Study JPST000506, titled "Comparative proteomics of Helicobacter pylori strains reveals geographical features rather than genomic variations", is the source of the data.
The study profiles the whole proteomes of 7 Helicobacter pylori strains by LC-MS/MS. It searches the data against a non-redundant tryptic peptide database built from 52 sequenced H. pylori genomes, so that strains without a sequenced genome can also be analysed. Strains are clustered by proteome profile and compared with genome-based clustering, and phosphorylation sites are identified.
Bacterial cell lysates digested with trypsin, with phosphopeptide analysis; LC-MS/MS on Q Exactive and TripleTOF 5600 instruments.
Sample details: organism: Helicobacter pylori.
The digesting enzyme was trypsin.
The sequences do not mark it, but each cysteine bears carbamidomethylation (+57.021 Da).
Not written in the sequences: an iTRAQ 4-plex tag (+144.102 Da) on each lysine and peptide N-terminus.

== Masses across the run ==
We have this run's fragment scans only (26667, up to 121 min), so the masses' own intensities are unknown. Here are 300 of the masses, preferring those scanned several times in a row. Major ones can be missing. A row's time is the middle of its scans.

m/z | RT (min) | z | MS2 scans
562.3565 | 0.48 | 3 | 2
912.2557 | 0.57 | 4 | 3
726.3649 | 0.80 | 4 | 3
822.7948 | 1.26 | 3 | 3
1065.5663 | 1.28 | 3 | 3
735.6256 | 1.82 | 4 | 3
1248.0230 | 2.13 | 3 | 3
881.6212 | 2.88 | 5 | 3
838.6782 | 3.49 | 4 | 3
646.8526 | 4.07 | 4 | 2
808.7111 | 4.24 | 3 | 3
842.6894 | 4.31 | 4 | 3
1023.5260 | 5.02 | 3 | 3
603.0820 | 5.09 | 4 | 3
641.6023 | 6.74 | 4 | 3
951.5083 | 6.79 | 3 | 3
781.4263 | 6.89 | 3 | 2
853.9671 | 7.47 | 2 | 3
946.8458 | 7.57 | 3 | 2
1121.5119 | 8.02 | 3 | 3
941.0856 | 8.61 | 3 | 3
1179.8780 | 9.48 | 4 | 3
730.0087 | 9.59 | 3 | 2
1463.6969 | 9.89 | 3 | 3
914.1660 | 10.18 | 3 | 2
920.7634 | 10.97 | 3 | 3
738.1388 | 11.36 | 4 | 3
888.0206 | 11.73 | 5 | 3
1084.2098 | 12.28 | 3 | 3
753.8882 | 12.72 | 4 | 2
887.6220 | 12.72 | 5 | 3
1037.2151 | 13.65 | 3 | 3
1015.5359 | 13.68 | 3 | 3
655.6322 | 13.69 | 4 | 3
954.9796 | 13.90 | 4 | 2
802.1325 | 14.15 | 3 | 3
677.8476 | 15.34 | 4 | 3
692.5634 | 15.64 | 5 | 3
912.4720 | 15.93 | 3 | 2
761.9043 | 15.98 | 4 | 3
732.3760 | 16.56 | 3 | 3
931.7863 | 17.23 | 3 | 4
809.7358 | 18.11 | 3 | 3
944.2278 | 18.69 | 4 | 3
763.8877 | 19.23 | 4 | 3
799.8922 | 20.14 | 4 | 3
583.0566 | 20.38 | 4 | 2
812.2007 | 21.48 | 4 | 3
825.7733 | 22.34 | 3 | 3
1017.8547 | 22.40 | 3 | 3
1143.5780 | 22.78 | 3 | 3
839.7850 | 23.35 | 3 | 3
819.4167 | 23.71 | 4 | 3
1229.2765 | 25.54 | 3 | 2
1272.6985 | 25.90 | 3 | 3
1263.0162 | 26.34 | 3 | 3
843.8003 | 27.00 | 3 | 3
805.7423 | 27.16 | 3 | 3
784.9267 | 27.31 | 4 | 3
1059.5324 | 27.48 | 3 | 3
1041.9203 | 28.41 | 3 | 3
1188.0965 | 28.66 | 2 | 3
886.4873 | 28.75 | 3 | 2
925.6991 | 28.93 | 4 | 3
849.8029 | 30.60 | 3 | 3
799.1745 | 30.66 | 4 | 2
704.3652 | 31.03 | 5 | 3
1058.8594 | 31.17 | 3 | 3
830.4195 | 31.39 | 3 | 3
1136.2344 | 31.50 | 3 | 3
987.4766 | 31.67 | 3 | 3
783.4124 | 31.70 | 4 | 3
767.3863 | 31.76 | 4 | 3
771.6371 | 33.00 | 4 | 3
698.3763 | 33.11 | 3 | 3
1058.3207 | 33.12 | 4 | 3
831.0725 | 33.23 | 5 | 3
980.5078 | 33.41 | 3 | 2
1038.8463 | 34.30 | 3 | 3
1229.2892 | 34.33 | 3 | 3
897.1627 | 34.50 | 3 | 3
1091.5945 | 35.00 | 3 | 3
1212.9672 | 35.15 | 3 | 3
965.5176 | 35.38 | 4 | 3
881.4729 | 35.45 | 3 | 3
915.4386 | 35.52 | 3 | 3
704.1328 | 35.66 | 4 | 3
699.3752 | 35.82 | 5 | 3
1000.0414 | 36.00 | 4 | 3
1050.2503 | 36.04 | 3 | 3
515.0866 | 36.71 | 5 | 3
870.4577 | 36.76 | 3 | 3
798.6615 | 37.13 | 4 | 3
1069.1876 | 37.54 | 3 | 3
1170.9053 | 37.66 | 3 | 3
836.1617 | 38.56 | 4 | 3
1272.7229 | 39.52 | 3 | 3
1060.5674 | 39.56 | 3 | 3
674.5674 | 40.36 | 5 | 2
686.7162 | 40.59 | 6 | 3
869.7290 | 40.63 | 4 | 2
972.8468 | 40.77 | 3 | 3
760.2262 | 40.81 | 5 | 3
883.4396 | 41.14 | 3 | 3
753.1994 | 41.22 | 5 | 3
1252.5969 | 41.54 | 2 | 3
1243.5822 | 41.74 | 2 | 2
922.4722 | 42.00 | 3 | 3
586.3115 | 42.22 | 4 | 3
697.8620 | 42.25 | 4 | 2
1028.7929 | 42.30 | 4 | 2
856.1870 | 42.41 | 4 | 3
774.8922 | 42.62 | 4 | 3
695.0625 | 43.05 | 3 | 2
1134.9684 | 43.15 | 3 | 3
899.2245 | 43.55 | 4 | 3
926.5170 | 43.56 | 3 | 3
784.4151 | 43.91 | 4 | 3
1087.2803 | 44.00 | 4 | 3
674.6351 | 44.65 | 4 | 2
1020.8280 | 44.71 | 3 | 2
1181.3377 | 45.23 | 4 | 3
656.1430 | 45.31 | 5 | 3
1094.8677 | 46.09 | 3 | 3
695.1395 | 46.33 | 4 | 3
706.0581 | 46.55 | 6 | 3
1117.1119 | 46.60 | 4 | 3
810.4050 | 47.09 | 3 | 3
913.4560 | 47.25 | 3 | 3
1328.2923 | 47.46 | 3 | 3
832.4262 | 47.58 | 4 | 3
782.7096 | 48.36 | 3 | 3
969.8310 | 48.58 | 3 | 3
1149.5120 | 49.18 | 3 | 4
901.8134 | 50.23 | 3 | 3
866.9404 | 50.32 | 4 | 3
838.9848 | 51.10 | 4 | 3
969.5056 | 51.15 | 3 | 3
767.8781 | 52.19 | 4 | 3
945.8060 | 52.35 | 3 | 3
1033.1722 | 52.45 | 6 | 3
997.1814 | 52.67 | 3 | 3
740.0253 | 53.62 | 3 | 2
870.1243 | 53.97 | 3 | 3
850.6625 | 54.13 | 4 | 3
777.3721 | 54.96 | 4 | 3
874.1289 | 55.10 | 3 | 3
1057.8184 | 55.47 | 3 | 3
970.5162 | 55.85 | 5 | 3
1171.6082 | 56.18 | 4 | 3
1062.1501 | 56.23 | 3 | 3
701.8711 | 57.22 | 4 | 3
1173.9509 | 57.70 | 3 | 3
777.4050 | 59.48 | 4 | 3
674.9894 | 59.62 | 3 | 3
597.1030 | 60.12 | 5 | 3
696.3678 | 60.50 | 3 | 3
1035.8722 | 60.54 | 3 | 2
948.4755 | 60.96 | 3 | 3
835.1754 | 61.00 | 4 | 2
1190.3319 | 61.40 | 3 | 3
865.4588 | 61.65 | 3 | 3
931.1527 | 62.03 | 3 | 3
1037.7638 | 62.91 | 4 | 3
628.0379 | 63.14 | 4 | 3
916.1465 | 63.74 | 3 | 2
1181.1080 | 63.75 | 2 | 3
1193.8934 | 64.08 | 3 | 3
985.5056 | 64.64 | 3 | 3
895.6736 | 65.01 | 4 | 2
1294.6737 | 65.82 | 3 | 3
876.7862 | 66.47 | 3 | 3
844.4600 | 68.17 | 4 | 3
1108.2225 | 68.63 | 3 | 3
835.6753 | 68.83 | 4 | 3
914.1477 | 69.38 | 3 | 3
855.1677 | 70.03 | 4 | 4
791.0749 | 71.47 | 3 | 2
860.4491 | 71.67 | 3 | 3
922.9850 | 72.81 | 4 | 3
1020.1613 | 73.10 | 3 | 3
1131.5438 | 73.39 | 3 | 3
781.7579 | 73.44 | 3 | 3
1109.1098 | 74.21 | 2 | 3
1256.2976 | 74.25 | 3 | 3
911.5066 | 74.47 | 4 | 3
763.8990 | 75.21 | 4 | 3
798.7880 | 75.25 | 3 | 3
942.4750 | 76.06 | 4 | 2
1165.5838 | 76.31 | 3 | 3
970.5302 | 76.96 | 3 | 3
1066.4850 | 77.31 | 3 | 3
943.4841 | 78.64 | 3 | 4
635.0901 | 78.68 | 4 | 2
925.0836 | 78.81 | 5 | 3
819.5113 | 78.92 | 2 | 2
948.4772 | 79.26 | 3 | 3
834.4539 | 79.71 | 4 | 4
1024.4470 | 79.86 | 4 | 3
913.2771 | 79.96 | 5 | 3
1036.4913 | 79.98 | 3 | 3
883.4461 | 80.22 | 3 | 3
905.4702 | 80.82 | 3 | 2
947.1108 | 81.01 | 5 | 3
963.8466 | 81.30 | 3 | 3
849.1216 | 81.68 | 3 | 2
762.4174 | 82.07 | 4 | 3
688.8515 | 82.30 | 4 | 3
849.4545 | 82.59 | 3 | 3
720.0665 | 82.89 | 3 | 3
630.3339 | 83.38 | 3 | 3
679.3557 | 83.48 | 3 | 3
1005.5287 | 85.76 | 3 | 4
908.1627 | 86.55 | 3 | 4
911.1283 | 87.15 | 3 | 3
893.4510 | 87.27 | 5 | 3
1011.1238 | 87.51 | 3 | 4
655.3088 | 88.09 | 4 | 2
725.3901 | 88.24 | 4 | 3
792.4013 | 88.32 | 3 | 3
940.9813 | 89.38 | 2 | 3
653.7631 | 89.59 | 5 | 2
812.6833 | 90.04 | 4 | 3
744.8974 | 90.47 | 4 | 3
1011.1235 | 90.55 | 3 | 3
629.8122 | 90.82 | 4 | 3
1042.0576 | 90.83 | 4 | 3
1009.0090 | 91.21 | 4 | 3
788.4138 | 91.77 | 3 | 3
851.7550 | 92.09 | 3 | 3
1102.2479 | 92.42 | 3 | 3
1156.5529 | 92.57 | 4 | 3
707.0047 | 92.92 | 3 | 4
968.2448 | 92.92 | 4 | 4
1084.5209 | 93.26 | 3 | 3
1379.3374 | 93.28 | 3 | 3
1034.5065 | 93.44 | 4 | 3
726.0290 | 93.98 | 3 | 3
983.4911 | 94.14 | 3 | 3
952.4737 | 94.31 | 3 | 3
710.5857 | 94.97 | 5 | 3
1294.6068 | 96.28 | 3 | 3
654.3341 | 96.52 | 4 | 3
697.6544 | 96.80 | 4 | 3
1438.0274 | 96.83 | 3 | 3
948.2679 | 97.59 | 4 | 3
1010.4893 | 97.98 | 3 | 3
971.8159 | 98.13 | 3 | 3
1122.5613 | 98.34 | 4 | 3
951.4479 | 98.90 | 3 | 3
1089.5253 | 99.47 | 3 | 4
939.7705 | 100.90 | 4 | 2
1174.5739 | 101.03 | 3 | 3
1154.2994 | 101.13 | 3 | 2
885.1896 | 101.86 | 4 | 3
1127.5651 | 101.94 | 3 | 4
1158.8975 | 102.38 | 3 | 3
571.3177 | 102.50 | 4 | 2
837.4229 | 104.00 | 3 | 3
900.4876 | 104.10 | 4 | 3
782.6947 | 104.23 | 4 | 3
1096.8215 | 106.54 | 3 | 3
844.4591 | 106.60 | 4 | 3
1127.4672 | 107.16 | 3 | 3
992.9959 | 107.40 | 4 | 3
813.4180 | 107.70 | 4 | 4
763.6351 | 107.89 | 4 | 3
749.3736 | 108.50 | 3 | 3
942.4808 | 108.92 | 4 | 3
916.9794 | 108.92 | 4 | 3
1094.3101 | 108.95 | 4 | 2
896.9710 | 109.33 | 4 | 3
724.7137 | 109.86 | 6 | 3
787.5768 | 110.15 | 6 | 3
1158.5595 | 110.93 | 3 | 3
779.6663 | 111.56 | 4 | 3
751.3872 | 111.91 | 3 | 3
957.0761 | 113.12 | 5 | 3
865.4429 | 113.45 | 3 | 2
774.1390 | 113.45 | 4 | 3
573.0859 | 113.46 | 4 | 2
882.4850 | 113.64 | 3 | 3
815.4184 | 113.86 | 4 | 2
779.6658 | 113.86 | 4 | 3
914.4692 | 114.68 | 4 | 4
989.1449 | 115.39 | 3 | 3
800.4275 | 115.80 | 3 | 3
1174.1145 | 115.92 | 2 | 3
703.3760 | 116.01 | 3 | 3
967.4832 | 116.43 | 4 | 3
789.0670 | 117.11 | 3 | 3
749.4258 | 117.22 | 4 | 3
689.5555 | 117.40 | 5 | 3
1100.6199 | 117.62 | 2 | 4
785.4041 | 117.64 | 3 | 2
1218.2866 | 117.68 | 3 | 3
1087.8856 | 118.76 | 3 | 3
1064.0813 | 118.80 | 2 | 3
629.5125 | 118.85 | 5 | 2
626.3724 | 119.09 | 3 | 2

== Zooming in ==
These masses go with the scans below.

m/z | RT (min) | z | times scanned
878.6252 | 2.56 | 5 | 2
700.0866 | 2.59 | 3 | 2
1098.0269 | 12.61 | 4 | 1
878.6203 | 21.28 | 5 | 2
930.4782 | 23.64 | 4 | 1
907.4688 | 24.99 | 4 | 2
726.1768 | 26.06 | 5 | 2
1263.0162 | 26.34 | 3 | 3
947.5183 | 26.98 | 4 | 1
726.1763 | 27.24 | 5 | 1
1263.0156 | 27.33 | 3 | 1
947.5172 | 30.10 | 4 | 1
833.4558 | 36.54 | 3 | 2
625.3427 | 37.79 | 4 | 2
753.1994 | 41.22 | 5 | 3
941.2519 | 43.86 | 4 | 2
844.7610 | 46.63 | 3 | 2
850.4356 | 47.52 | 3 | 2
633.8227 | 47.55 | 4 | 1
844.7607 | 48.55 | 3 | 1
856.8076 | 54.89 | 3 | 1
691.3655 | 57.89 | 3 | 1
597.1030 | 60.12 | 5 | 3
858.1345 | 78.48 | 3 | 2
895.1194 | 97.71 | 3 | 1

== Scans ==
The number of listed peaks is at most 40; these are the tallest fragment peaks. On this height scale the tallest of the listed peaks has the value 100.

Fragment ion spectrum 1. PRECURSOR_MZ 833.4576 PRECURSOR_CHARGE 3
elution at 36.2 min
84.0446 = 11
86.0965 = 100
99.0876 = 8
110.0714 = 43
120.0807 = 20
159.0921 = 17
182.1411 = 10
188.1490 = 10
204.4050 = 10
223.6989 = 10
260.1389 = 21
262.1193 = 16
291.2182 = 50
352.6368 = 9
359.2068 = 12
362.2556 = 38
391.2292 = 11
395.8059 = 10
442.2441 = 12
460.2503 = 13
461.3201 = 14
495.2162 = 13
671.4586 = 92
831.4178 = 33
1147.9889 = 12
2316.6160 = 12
Suggested sequence: DVTIEEFNAVAHELDPIVAK - fairly confident, 90%
Annotation: 84.04 Imm-E-H2O, 86.10 Imm-L/I, 110.07 Imm-H, 120.08 Imm-F, 260.14 b1, 262.12 internal FN, 291.22 y1, 359.21 b2, 362.26 y2, 442.24 b3-H2O, 460.25 b3, 461.32 y3, 671.46 y5, 831.42 b6

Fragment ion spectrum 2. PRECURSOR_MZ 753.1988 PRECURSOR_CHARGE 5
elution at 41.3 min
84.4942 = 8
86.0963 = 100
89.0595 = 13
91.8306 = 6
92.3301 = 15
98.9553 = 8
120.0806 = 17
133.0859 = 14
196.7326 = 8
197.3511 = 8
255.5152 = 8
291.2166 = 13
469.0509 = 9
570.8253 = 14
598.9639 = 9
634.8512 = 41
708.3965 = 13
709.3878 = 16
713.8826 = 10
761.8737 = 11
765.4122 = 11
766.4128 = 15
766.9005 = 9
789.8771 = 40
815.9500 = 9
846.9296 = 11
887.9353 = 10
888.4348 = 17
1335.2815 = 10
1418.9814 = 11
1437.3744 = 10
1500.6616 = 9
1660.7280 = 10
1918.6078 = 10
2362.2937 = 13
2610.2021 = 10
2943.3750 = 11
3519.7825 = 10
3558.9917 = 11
Suggested sequence: ELEETIRPYDMGITLLDVNFQAARPPEEVK - tentative, 60%
Annotation: 86.10 Imm-L/I, 120.08 Imm-F, 291.22 y1, 570.83 y9++, 634.85 y10++, 708.40 y11++, 765.41 y12++, 789.88 b12++, 887.94 b14-H2O++, 888.43 b14-NH3++

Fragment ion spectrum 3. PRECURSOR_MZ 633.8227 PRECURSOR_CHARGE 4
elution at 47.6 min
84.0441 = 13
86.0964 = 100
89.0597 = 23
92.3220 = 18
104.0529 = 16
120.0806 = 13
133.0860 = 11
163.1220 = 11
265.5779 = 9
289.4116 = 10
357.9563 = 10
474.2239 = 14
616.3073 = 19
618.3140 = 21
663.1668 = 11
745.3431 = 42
Suggested sequence: AEEAAEMAISSPLLEDIDLSGAR - tentative, 60%
Annotation: 84.04 Imm-E-H2O, 86.10 Imm-L/I, 104.05 Imm-M, 474.22 b3, 616.31 b5, 618.31 y6, 745.34 b6

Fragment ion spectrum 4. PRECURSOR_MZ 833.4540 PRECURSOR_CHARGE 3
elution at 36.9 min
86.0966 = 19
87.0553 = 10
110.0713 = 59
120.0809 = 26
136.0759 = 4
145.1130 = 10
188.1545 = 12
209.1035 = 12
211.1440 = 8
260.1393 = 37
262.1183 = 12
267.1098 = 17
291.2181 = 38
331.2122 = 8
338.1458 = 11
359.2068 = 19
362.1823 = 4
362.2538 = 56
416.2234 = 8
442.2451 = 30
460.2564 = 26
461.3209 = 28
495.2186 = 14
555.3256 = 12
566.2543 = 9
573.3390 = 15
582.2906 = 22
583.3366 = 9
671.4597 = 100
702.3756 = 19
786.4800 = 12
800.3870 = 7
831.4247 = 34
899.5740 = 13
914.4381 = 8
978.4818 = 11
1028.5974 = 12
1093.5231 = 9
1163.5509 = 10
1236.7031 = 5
The same precursor as scan 1. The peaks in common include that scan's b1, b2, b3, b6, y1, y2, y3 and y5.
Suggested sequence: DVTIEEFNAVAHELDPIVAK - confident, 99%
Annotation: 86.10 Imm-L/I, 87.06 Imm-N, 110.07 Imm-H, 120.08 Imm-F, 209.10 internal AH, 211.14 internal PI, 260.14 b1, 262.12 internal FN, 267.11 internal HE, 291.22 y1, 331.21 a2, 338.15 internal AHE, 359.21 b2, 362.25 y2, 442.25 b3-H2O, 460.26 b3, 461.32 y3, 495.22 internal HELD, 555.33 b4-H2O, 573.34 b4, 583.34 y9++, 671.46 y5, 702.38 b5, 786.48 y6, 800.39 b13++, 831.42 b6, 899.57 y7, 914.44 b15++, 978.48 b7, 1028.60 y8, 1163.55 b9, 1236.70 y10

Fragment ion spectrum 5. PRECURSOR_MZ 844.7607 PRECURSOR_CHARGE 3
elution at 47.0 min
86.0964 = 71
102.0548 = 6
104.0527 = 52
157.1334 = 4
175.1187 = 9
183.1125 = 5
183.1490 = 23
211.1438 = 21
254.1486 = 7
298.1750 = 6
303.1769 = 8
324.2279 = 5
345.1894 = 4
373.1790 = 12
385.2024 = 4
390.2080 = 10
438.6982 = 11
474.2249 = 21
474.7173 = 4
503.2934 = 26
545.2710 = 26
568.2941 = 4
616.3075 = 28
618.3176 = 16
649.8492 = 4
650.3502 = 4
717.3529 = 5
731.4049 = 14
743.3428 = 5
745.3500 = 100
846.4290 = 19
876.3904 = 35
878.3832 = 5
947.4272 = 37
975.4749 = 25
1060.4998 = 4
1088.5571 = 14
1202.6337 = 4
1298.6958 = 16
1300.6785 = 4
Suggested sequence: AEEAAEMAISSPLLEDIDLSGAR - confident, 99%
Annotation: 86.10 Imm-L/I, 102.05 Imm-E, 104.05 Imm-M, 175.12 y1, 183.15 internal PL-CO, 211.14 internal PL, 298.18 internal SPL, 303.18 y3, 324.23 internal PLL, 345.19 b2, 373.18 y4-NH3, 390.21 y4, 474.22 b3, 503.29 y5, 545.27 b4, 568.29 internal PLLED, 616.31 b5, 618.32 y6, 649.85 y12++, 650.35 y12++ isotope, 717.35 a6, 731.40 y7, 745.35 b6, 846.43 y8, 876.39 b7, 947.43 b8, 975.47 y9, 1060.50 b9, 1088.56 y10, 1298.70 y12

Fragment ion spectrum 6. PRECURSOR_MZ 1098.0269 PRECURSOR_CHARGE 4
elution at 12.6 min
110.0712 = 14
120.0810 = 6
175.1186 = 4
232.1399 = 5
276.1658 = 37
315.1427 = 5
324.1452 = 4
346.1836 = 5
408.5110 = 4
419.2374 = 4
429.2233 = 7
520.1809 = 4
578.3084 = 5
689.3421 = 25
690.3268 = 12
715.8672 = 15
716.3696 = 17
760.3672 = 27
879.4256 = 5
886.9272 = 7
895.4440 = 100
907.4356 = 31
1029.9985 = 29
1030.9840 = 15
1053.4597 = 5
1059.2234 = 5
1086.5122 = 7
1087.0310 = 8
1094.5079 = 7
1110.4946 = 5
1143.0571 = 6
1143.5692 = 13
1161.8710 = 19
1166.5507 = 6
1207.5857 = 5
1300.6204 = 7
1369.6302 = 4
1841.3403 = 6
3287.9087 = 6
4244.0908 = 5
Suggested sequence: SNTGGQAFPQCVFDHWQILPGDPFDNSSRPSQVVAETR - fairly confident, 90%
Annotation: 110.07 Imm-H, 120.08 Imm-F, 175.12 y1, 232.14 b1, 276.17 y2, 315.14 internal WQ, 324.15 internal HW, 346.18 b2, 419.24 a3, 429.22 b3-H2O, 689.34 b6, 715.87 y13++, 716.37 y13++ isotope, 760.37 b7, 886.93 y16-NH3++, 895.44 y16++, 907.44 b8, 1030.00 y19++, 1086.51 y28+++, 1300.62 b22++

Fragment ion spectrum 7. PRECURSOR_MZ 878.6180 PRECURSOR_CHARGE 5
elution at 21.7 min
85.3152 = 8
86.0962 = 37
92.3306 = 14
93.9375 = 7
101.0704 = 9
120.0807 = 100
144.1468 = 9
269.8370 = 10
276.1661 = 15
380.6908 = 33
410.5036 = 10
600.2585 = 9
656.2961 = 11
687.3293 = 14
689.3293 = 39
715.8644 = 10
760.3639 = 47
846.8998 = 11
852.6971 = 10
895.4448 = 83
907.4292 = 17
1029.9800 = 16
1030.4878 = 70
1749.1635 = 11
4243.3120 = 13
Same neutral mass as scan 6, at another charge, but 9 min later. Recurring here: that scan's b6, b7, b8, y2, y13++, y16++ and y19++.
Suggested sequence: SNTGGQAFPQCVFDHWQILPGDPFDNSSRPSQVVAETR - tentative, 60%
Annotation: 86.10 Imm-L/I, 101.07 Imm-Q, 120.08 Imm-F, 276.17 y2, 689.33 b6, 715.86 y13++, 760.36 b7, 846.90 y15++, 895.44 y16++, 907.43 b8, 1029.98 y19++

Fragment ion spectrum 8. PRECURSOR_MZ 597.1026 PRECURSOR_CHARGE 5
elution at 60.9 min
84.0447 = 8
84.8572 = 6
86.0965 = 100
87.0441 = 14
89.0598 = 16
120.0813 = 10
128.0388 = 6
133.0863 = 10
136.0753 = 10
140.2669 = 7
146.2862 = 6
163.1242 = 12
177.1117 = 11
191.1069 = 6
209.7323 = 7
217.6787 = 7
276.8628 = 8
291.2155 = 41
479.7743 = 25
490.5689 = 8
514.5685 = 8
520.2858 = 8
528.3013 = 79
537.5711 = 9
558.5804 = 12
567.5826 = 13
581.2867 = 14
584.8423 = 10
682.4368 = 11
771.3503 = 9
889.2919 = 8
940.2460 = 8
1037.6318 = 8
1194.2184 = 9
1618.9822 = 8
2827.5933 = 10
Suggested sequence: unknown

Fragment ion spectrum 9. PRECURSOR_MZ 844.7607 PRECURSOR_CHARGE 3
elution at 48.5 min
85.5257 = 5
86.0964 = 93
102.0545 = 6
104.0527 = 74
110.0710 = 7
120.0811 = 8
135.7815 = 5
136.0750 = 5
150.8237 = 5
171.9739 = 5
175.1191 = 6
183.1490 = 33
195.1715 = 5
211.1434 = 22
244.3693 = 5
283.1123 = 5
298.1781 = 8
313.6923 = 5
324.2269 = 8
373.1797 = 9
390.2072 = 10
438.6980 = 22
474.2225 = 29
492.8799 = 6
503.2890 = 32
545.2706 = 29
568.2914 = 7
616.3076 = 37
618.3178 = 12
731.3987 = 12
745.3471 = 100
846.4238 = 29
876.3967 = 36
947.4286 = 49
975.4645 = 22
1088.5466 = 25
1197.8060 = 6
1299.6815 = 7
Same precursor as scan 5, but 2 min later. Shared peaks include that scan's y1, y4, y5, y6, y7, y8, y9 and y10.
Suggested sequence: AEEAAEMAISSPLLEDIDLSGAR - confident, 99%
Annotation: 86.10 Imm-L/I, 102.05 Imm-E, 104.05 Imm-M, 175.12 y1, 183.15 internal PL-CO, 211.14 internal PL, 324.23 internal PLL, 373.18 y4-NH3, 390.21 y4, 474.22 b3, 503.29 y5, 545.27 b4, 568.29 internal PLLED, 616.31 b5, 618.32 y6, 731.40 y7, 745.35 b6, 846.42 y8, 876.40 b7, 947.43 b8, 975.46 y9, 1088.55 y10

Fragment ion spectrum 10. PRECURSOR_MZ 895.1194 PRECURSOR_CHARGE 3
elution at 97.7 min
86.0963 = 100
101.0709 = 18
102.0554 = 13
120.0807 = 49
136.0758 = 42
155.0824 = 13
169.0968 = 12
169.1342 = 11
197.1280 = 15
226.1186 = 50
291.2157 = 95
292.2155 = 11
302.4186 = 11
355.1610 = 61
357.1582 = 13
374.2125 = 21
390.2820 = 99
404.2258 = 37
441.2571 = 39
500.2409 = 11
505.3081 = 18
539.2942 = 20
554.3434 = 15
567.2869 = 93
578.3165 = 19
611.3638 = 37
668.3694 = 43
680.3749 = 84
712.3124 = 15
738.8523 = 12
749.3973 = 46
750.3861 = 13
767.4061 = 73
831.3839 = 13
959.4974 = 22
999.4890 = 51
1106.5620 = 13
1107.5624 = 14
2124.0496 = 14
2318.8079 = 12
Suggested sequence: STAYLSPQELEDVFYQYDVK - confident, 99%
Annotation: 86.10 Imm-L/I, 101.07 Imm-Q, 102.06 Imm-E, 120.08 Imm-F, 136.08 Imm-Y, 226.12 internal PQ, 291.22 y1, 355.16 internal PQE, 390.28 y2, 404.23 b3, 505.31 y3, 539.29 a4, 567.29 b4, 668.37 y4, 680.37 b5, 712.31 internal PQELED, 749.40 b6-H2O, 767.41 b6, 959.50 y6, 1106.56 y7, 1107.56 y7 isotope

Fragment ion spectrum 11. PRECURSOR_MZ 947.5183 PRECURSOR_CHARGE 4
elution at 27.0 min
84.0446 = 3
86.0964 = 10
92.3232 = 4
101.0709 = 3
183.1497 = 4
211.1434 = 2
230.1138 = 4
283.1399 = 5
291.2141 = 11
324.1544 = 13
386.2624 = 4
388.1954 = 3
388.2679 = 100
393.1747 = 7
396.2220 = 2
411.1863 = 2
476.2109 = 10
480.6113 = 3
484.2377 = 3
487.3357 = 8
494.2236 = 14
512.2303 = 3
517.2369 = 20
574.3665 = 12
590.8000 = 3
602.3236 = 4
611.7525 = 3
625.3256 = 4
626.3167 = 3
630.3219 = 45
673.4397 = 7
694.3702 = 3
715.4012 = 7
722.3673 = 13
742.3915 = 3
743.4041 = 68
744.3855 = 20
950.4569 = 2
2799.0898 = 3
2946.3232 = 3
Suggested sequence: GGEELLPPESTPIPANLSQNLEAAAATQVAVSVPK - fairly confident, 90%
Annotation: 84.04 Imm-E-H2O, 86.10 Imm-L/I, 101.07 Imm-Q, 183.15 internal LP-CO, 211.14 internal LP, 230.11 internal TQ, 283.14 internal PAN, 291.21 y1, 324.15 internal PPE, 388.20 b3, 388.27 y2, 396.22 internal IPAN, 411.19 internal PPES, 487.34 y3, 517.24 b4, 574.37 y4, 602.32 a5, 630.32 b5, 673.44 y5, 743.40 b6

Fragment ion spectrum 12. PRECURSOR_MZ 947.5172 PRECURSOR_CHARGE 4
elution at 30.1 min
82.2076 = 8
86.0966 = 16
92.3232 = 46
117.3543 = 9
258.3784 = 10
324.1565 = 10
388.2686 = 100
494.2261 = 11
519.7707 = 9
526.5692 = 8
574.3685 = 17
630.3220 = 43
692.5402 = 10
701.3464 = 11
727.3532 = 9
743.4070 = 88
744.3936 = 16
The same precursor as scan 11, but 3 min later. The peaks in common include that scan's b5, b6, y2 and y4.
Suggested sequence: GGEELLPPESTPIPANLSQNLEAAAATQVAVSVPK - tentative, 60%
Annotation: 86.10 Imm-L/I, 324.16 internal PPE, 388.27 y2, 574.37 y4, 630.32 b5, 743.41 b6

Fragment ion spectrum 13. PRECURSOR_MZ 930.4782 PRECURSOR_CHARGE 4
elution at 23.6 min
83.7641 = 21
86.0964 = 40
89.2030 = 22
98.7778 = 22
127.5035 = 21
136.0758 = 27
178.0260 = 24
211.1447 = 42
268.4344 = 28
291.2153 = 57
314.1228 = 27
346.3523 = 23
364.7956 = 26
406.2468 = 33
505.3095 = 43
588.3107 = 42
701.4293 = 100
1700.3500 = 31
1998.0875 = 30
Suggested sequence: TENVFVDEPLIHATTYIPLMDNADSSPVVDK - tentative, 60%
Annotation: 86.10 Imm-L/I, 136.08 Imm-Y, 211.14 internal PL, 291.22 y1, 406.25 y2, 505.31 y3, 588.31 b4, 701.43 y5

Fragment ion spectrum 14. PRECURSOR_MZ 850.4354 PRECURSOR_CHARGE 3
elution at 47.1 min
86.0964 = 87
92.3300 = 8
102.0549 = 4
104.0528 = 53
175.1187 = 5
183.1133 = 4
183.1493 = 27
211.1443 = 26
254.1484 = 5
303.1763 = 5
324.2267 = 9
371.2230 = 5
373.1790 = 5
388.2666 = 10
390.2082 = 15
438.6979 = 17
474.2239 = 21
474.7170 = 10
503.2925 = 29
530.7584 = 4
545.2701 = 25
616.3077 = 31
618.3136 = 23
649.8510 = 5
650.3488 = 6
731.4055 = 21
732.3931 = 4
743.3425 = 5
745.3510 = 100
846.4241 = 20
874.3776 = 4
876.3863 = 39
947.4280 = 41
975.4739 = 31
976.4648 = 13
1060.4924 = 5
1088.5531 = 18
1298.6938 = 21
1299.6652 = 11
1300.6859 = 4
Suggested sequence: AEEAAEMAISSP[+15.9949]LLEDIDLSGAR selected as M+1 - fairly confident, 85%
Annotation: 86.10 Imm-L/I, 102.05 Imm-E, 104.05 Imm-M, 175.12 y1, 303.18 y3, 373.18 y4-NH3, 390.21 y4, 474.22 b3, 503.29 y5, 545.27 b4, 616.31 b5, 618.31 y6, 731.41 y7, 745.35 b6, 846.42 y8, 876.39 b7, 947.43 b8, 975.47 y9, 1060.49 b9, 1088.55 y10

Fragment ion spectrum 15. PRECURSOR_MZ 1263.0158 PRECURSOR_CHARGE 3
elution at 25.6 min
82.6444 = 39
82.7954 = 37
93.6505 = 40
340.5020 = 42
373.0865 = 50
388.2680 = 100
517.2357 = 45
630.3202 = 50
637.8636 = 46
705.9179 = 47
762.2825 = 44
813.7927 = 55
Same neutral mass as scan 11, at another charge. Recurring here: that scan's b4, b5 and y2.
Suggested sequence: GGEELLPPESTPIPANLSQNLEAAAATQVAVSVPK - tentative, 60%
Annotation: 388.27 y2, 517.24 b4, 630.32 b5

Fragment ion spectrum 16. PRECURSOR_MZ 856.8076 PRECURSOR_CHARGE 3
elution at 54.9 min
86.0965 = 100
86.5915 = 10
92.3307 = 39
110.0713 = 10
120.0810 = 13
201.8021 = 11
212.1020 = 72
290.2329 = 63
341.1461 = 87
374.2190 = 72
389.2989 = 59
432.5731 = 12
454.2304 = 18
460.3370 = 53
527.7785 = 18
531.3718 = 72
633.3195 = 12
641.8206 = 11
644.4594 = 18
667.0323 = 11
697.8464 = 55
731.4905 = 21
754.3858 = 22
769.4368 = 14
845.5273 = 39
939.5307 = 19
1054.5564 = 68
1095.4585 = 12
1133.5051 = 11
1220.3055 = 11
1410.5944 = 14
Suggested sequence: no confident match

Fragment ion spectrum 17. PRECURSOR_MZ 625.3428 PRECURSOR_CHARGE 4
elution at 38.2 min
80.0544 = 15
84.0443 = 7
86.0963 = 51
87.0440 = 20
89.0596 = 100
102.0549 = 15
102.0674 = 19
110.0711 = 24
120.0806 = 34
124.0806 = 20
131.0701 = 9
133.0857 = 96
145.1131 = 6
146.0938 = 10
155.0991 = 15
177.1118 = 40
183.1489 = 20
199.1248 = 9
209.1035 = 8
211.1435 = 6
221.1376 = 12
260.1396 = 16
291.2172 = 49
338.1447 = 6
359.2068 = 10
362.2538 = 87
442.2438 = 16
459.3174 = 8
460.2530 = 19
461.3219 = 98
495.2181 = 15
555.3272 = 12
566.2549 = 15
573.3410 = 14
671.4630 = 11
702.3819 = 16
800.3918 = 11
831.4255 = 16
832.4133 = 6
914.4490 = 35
The same neutral mass as scan 4, at another charge. Shared peaks include scan 4's b5, b6, b13++, b15++, y1, y2, y3 and y5.
Suggested sequence: DVTIEEFNAVAHELDPIVAK - confident, 99%
Annotation: 84.04 Imm-E-H2O, 86.10 Imm-L/I, 102.05 Imm-E, 110.07 Imm-H, 120.08 Imm-F, 183.15 internal PI-CO, 209.10 internal AH, 211.14 internal PI, 260.14 b1, 291.22 y1, 338.14 internal AHE, 359.21 b2, 362.25 y2, 442.24 b3-H2O, 460.25 b3, 461.32 y3, 555.33 b4-H2O, 573.34 b4, 671.46 y5, 702.38 b5, 800.39 b13++, 831.43 b6, 914.45 b15++

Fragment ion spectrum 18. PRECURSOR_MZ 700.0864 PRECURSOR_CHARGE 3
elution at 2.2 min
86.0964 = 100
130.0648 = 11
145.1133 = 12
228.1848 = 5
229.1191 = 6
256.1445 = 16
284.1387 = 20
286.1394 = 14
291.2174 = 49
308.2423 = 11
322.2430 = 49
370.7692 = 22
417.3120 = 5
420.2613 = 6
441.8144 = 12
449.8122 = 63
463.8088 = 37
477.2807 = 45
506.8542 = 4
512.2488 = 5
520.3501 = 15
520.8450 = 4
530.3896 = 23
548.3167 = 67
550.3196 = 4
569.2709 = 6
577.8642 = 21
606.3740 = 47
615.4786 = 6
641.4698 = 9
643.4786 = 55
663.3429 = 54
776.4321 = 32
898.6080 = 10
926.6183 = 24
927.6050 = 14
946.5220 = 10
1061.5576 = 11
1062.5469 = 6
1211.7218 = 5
Suggested sequence: no confident match

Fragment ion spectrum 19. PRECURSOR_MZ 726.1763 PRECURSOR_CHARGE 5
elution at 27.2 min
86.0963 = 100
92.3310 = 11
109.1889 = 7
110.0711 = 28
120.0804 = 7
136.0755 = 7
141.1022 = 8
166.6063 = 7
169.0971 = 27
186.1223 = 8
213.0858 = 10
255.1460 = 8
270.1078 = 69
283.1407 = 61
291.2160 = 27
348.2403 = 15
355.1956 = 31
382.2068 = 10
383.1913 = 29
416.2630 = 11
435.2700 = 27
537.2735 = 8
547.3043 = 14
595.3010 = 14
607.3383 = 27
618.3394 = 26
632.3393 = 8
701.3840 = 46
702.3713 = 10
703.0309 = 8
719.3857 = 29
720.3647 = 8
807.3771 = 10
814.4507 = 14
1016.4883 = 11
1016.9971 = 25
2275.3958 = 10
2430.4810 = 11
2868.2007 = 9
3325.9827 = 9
Suggested sequence: GTLMATLPANVPGDIPAIGFISHVDTSPDCSGK - fairly confident, 90%
Annotation: 86.10 Imm-L/I, 110.07 Imm-H, 120.08 Imm-F, 141.10 internal PA-CO, 169.10 internal PA, 213.09 internal PD, 270.11 internal PGD, 283.14 internal PAN, 291.22 y1, 348.24 y2, 382.21 internal PANV, 383.19 internal PGDI, 416.26 b3, 435.27 y3, 547.30 b4, 595.30 y4, 618.34 b5, 701.38 b6-H2O, 719.39 b6, 807.38 y6, 814.45 b7-H2O, 1016.49 y18++, 1017.00 y18++ isotope

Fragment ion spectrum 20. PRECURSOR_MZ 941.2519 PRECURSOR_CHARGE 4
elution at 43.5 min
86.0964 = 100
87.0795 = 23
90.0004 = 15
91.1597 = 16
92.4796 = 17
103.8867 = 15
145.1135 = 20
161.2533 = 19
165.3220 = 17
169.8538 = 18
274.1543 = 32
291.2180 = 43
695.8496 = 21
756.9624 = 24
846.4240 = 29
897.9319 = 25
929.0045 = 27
Suggested sequence: ELEETIRPYDMGITLLDVNFQAARPPEEVK - tentative, 60%
Annotation: 86.10 Imm-L/I, 274.15 b1, 291.22 y1, 695.85 b10++, 846.42 b13++, 929.00 y15++

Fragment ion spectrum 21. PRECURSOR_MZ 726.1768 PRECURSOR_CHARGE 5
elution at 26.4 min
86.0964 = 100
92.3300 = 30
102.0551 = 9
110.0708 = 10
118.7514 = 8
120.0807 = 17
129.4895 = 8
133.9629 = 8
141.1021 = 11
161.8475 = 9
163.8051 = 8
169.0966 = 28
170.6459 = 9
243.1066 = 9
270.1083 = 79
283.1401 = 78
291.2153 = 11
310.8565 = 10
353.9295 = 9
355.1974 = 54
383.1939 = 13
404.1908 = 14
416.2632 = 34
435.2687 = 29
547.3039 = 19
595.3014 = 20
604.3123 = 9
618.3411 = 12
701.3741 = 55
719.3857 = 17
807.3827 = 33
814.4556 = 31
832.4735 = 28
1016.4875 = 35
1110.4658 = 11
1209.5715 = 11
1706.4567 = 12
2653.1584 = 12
The same precursor as scan 19. The peaks in common include scan 19's b4, b5, b6, y1, y3, y4, y6 and y18++.
Suggested sequence: GTLMATLPANVPGDIPAIGFISHVDTSPDCSGK - fairly confident, 90%
Annotation: 86.10 Imm-L/I, 110.07 Imm-H, 120.08 Imm-F, 141.10 internal PA-CO, 169.10 internal PA, 270.11 internal PGD, 283.14 internal PAN, 291.22 y1, 383.19 internal PGDI, 404.19 y6++, 416.26 b3, 435.27 y3, 547.30 b4, 595.30 y4, 618.34 b5, 701.37 b6-H2O, 719.39 b6, 807.38 y6, 814.46 b7-H2O, 832.47 b7, 1016.49 y18++, 1209.57 y10

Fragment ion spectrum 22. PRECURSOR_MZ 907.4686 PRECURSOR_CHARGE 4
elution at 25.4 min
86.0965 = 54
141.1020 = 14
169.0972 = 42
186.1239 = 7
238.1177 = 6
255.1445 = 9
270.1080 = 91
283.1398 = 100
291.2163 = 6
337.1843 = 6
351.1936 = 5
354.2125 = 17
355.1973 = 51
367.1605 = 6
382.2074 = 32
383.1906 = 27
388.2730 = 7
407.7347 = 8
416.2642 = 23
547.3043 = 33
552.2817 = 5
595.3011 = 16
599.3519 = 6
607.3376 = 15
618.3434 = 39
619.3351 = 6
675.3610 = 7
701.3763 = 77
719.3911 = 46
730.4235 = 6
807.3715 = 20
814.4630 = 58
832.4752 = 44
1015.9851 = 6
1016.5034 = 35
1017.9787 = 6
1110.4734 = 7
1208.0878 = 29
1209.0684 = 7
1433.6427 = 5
Same neutral mass as scan 19, in a different charge state, but 2 min earlier. The peaks in common include scan 19's b3, b4, b5, b6, y1, y4 and y18++.
Suggested sequence: GTLMATLPANVPGDIPAIGFISHVDTSPDCSGK - fairly confident, 90%
Annotation: 86.10 Imm-L/I, 141.10 internal PA-CO, 169.10 internal PA, 270.11 internal PGD, 283.14 internal PAN, 291.22 y1, 382.21 internal PANV, 383.19 internal PGDI, 388.27 a3, 416.26 b3, 547.30 b4, 595.30 y4, 618.34 b5, 701.38 b6-H2O, 719.39 b6, 814.46 b7-H2O, 832.48 b7, 1016.50 y18++, 1433.64 y12

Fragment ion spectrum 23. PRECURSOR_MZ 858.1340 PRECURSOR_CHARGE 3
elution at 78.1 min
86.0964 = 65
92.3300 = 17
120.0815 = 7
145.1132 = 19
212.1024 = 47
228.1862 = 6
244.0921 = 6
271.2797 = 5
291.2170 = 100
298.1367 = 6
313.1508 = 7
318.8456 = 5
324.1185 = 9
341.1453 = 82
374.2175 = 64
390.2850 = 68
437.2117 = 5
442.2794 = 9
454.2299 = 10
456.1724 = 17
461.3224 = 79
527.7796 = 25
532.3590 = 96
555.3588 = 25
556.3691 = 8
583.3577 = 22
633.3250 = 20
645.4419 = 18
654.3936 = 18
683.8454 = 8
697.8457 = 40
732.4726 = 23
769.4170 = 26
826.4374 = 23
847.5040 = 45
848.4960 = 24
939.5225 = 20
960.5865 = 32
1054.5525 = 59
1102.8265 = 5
Suggested sequence: unknown

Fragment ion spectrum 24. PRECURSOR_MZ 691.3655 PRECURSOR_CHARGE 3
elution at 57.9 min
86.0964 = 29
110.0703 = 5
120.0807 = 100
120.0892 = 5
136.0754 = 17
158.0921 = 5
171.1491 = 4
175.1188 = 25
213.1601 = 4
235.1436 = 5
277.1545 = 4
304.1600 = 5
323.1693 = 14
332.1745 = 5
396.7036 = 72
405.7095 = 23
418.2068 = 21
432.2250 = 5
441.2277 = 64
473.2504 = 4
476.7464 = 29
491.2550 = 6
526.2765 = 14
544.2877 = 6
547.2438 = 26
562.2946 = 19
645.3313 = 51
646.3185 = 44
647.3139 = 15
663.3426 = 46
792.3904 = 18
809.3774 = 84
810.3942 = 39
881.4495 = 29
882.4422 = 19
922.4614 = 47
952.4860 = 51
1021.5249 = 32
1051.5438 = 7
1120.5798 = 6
Suggested sequence: GSTTATFAAVVLYVENER - confident, 99%
Annotation: 86.10 Imm-L/I, 120.08 Imm-F, 136.08 Imm-Y, 158.09 y1-NH3, 175.12 y1, 213.16 internal VL, 277.15 internal LY, 304.16 y2, 418.21 y3, 473.25 b4-H2O, 491.26 b4, 544.29 b5-H2O, 547.24 y4, 562.29 b5, 645.33 b6-H2O, 646.32 y5, 663.34 b6, 792.39 b7-H2O, 809.38 y6, 881.45 b8, 922.46 y7, 952.49 b9, 1021.52 y8, 1051.54 b10, 1120.58 y9

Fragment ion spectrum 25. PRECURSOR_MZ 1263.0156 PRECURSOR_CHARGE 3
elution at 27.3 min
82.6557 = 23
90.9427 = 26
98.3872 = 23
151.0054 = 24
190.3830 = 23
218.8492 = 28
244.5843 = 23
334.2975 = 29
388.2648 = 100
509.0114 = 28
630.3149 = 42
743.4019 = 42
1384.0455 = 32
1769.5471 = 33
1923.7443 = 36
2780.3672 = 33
Same neutral mass as scan 11, in a different charge state and at about the same time. Shared peaks include that scan's b5, b6 and y2.
Suggested sequence: GGEELLPPESTPIPANLSQNLEAAAATQVAVSVPK - tentative, 60%
Annotation: 388.26 y2, 630.31 b5, 743.40 b6

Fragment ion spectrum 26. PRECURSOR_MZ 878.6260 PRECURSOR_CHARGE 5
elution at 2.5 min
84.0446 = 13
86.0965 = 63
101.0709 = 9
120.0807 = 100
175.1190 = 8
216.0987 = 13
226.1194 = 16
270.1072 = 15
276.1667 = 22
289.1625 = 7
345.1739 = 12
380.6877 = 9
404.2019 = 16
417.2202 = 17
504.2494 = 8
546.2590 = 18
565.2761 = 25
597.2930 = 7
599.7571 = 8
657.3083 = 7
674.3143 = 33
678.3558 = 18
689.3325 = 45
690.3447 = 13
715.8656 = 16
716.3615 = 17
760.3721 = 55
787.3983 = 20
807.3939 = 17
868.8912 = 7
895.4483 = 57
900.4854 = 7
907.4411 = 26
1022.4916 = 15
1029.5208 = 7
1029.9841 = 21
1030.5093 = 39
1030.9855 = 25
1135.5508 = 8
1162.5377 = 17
The same neutral mass as scan 6, in a different charge state, but 10 min earlier. The peaks in common include that scan's b6, b7, b8, y1, y2, y13++, y16++ and y19++.
Suggested sequence: SNTGGQAFPQCVFDHWQILPGDPFDNSSRPSQVVAETR - tentative, 60%
Annotation: 84.04 Imm-E-H2O, 86.10 Imm-L/I, 101.07 Imm-Q, 120.08 Imm-F, 175.12 y1, 216.10 internal NT, 226.12 internal PQ, 270.11 internal PGD, 276.17 y2, 504.25 b4, 597.29 y16+++, 689.33 b6, 715.87 y13++, 716.36 y13++ isotope, 760.37 b7, 895.45 y16++, 907.44 b8, 1029.98 y19++

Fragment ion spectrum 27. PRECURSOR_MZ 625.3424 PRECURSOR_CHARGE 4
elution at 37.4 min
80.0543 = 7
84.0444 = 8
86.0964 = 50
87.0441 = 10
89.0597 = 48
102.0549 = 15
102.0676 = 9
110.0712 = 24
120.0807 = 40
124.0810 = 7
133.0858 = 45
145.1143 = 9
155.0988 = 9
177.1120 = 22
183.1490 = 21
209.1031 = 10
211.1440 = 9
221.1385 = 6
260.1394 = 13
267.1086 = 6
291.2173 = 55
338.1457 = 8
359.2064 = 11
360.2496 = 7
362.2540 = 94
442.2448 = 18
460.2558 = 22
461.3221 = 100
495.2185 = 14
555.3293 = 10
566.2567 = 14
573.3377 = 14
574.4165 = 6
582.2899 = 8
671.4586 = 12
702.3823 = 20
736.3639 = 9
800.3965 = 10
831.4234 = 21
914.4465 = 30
Same neutral mass as scan 4, at another charge and at about the same time. Recurring here: scan 4's b5, b6, b13++, b15++, y1, y2, y3 and y5.
Suggested sequence: DVTIEEFNAVAHELDPIVAK - confident, 99%
Annotation: 84.04 Imm-E-H2O, 86.10 Imm-L/I, 102.05 Imm-E, 110.07 Imm-H, 120.08 Imm-F, 183.15 internal PI-CO, 209.10 internal AH, 211.14 internal PI, 260.14 b1, 267.11 internal HE, 291.22 y1, 338.15 internal AHE, 359.21 b2, 362.25 y2, 442.24 b3-H2O, 460.26 b3, 461.32 y3, 495.22 internal HELD, 555.33 b4-H2O, 573.34 b4, 671.46 y5, 702.38 b5, 800.40 b13++, 831.42 b6, 914.45 b15++

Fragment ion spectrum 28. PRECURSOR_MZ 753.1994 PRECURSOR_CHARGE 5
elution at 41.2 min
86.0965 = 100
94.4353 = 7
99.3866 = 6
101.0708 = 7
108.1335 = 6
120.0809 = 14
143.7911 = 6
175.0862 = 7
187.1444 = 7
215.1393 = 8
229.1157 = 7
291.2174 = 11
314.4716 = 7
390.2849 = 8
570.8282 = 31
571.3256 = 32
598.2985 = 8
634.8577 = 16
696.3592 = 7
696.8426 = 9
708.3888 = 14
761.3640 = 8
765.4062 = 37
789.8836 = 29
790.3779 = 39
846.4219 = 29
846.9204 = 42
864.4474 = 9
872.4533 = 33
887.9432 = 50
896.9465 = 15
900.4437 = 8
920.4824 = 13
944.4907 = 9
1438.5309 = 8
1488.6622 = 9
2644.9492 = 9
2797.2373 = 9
Suggested sequence: ELEETIRPYDMGITLLDVNFQAARPPEEVK - fairly confident, 90%
Annotation: 86.10 Imm-L/I, 101.07 Imm-Q, 120.08 Imm-F, 187.14 internal TI-CO, 215.14 internal TI, 229.12 internal LD, 291.22 y1, 390.28 y2, 570.83 y9++, 571.33 y9++ isotope, 634.86 y10++, 708.39 y11++, 761.36 b11++, 765.41 y12++, 789.88 b12++, 846.42 b13++, 846.92 b13++ isotope, 872.45 y14++, 887.94 b14-H2O++, 896.95 b14++, 920.48 y15-NH3++, 944.49 b15-H2O++

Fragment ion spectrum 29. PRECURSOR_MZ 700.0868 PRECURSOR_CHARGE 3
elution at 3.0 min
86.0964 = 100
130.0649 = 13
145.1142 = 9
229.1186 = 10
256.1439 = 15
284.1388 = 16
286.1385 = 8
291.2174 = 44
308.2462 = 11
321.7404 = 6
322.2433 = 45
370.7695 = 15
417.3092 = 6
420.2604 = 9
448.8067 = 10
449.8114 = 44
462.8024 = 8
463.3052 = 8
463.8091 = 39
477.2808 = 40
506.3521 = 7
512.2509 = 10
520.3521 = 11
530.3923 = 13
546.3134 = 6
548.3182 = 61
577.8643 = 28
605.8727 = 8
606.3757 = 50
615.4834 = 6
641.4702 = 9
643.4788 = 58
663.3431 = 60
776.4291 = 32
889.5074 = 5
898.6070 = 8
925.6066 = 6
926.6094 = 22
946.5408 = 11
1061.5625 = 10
Suggested sequence: unknown

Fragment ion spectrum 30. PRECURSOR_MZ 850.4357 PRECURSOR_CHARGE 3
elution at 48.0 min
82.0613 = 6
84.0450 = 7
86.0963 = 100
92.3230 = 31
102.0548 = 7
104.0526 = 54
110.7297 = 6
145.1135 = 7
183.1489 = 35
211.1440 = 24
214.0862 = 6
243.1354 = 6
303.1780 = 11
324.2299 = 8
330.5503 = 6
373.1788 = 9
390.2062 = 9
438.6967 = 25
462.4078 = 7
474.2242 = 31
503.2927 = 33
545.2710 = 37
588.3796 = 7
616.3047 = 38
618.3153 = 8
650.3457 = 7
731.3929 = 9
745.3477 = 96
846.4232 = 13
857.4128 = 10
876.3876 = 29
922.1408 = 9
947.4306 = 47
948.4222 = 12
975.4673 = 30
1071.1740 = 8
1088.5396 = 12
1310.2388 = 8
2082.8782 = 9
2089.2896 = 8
Suggested sequence: AEEAAEMAISSP[+15.9949]LLEDIDLSGAR selected as M+1 - fairly confident, 90%
Annotation: 84.05 Imm-E-H2O, 86.10 Imm-L/I, 102.05 Imm-E, 104.05 Imm-M, 303.18 y3, 373.18 y4-NH3, 390.21 y4, 474.22 b3, 503.29 y5, 545.27 b4, 616.30 b5, 618.32 y6, 731.39 y7, 745.35 b6, 846.42 y8, 876.39 b7, 947.43 b8, 975.47 y9, 1088.54 y10

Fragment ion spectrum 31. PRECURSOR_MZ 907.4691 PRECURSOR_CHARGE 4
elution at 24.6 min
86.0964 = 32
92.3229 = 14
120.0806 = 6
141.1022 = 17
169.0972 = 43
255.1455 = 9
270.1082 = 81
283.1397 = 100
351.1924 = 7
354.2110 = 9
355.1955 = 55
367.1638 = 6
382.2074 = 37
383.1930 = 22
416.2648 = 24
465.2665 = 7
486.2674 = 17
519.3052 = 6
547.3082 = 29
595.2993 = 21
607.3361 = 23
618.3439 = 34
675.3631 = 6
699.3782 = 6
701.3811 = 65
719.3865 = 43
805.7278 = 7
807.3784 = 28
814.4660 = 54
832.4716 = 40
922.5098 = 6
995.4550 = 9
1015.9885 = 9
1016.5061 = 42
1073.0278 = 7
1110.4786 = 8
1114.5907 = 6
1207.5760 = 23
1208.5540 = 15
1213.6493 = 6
Same neutral mass as scan 21, at another charge, but 2 min earlier. The peaks in common include scan 21's b3, b4, b5, b6, b7, y4, y6 and y18++.
Suggested sequence: GTLMATLPANVPGDIPAIGFISHVDTSPDCSGK - fairly confident, 90%
Annotation: 86.10 Imm-L/I, 120.08 Imm-F, 141.10 internal PA-CO, 169.10 internal PA, 270.11 internal PGD, 283.14 internal PAN, 382.21 internal PANV, 383.19 internal PGDI, 416.26 b3, 486.27 internal PAIGF, 519.31 a4, 547.31 b4, 595.30 y4, 618.34 b5, 701.38 b6-H2O, 719.39 b6, 807.38 y6, 814.47 b7-H2O, 832.47 b7, 995.46 y8, 1016.51 y18++, 1073.03 y19++, 1110.48 y9, 1114.59 b10, 1207.58 y22++, 1213.65 b11

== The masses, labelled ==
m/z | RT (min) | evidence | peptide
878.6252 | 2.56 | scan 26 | SNTGGQAFPQCVFDHWQILPGDPFDNSSRPSQVVAETR (uncertain)
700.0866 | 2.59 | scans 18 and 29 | unknown
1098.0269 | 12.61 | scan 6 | SNTGGQAFPQCVFDHWQILPGDPFDNSSRPSQVVAETR
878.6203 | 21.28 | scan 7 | SNTGGQAFPQCVFDHWQILPGDPFDNSSRPSQVVAETR (uncertain)
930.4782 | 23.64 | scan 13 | TENVFVDEPLIHATTYIPLMDNADSSPVVDK (uncertain)
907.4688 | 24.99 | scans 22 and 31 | GTLMATLPANVPGDIPAIGFISHVDTSPDCSGK
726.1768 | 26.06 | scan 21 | GTLMATLPANVPGDIPAIGFISHVDTSPDCSGK
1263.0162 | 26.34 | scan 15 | GGEELLPPESTPIPANLSQNLEAAAATQVAVSVPK (uncertain)
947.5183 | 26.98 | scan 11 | GGEELLPPESTPIPANLSQNLEAAAATQVAVSVPK
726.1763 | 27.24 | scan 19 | GTLMATLPANVPGDIPAIGFISHVDTSPDCSGK
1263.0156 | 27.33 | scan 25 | GGEELLPPESTPIPANLSQNLEAAAATQVAVSVPK (uncertain)
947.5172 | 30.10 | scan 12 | GGEELLPPESTPIPANLSQNLEAAAATQVAVSVPK (uncertain)
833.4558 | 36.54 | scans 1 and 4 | DVTIEEFNAVAHELDPIVAK
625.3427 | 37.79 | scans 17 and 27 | DVTIEEFNAVAHELDPIVAK
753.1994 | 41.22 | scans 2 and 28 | ELEETIRPYDMGITLLDVNFQAARPPEEVK
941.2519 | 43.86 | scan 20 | ELEETIRPYDMGITLLDVNFQAARPPEEVK (uncertain)
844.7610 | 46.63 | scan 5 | AEEAAEMAISSPLLEDIDLSGAR
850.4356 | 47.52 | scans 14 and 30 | AEEAAEMAISSP[+15.9949]LLEDIDLSGAR selected as M+1
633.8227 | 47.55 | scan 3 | AEEAAEMAISSPLLEDIDLSGAR (uncertain)
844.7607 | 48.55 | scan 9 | AEEAAEMAISSPLLEDIDLSGAR
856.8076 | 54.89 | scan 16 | unknown
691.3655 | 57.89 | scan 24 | GSTTATFAAVVLYVENER
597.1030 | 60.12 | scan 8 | unknown
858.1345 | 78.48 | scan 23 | unknown
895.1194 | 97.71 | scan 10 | STAYLSPQELEDVFYQYDVK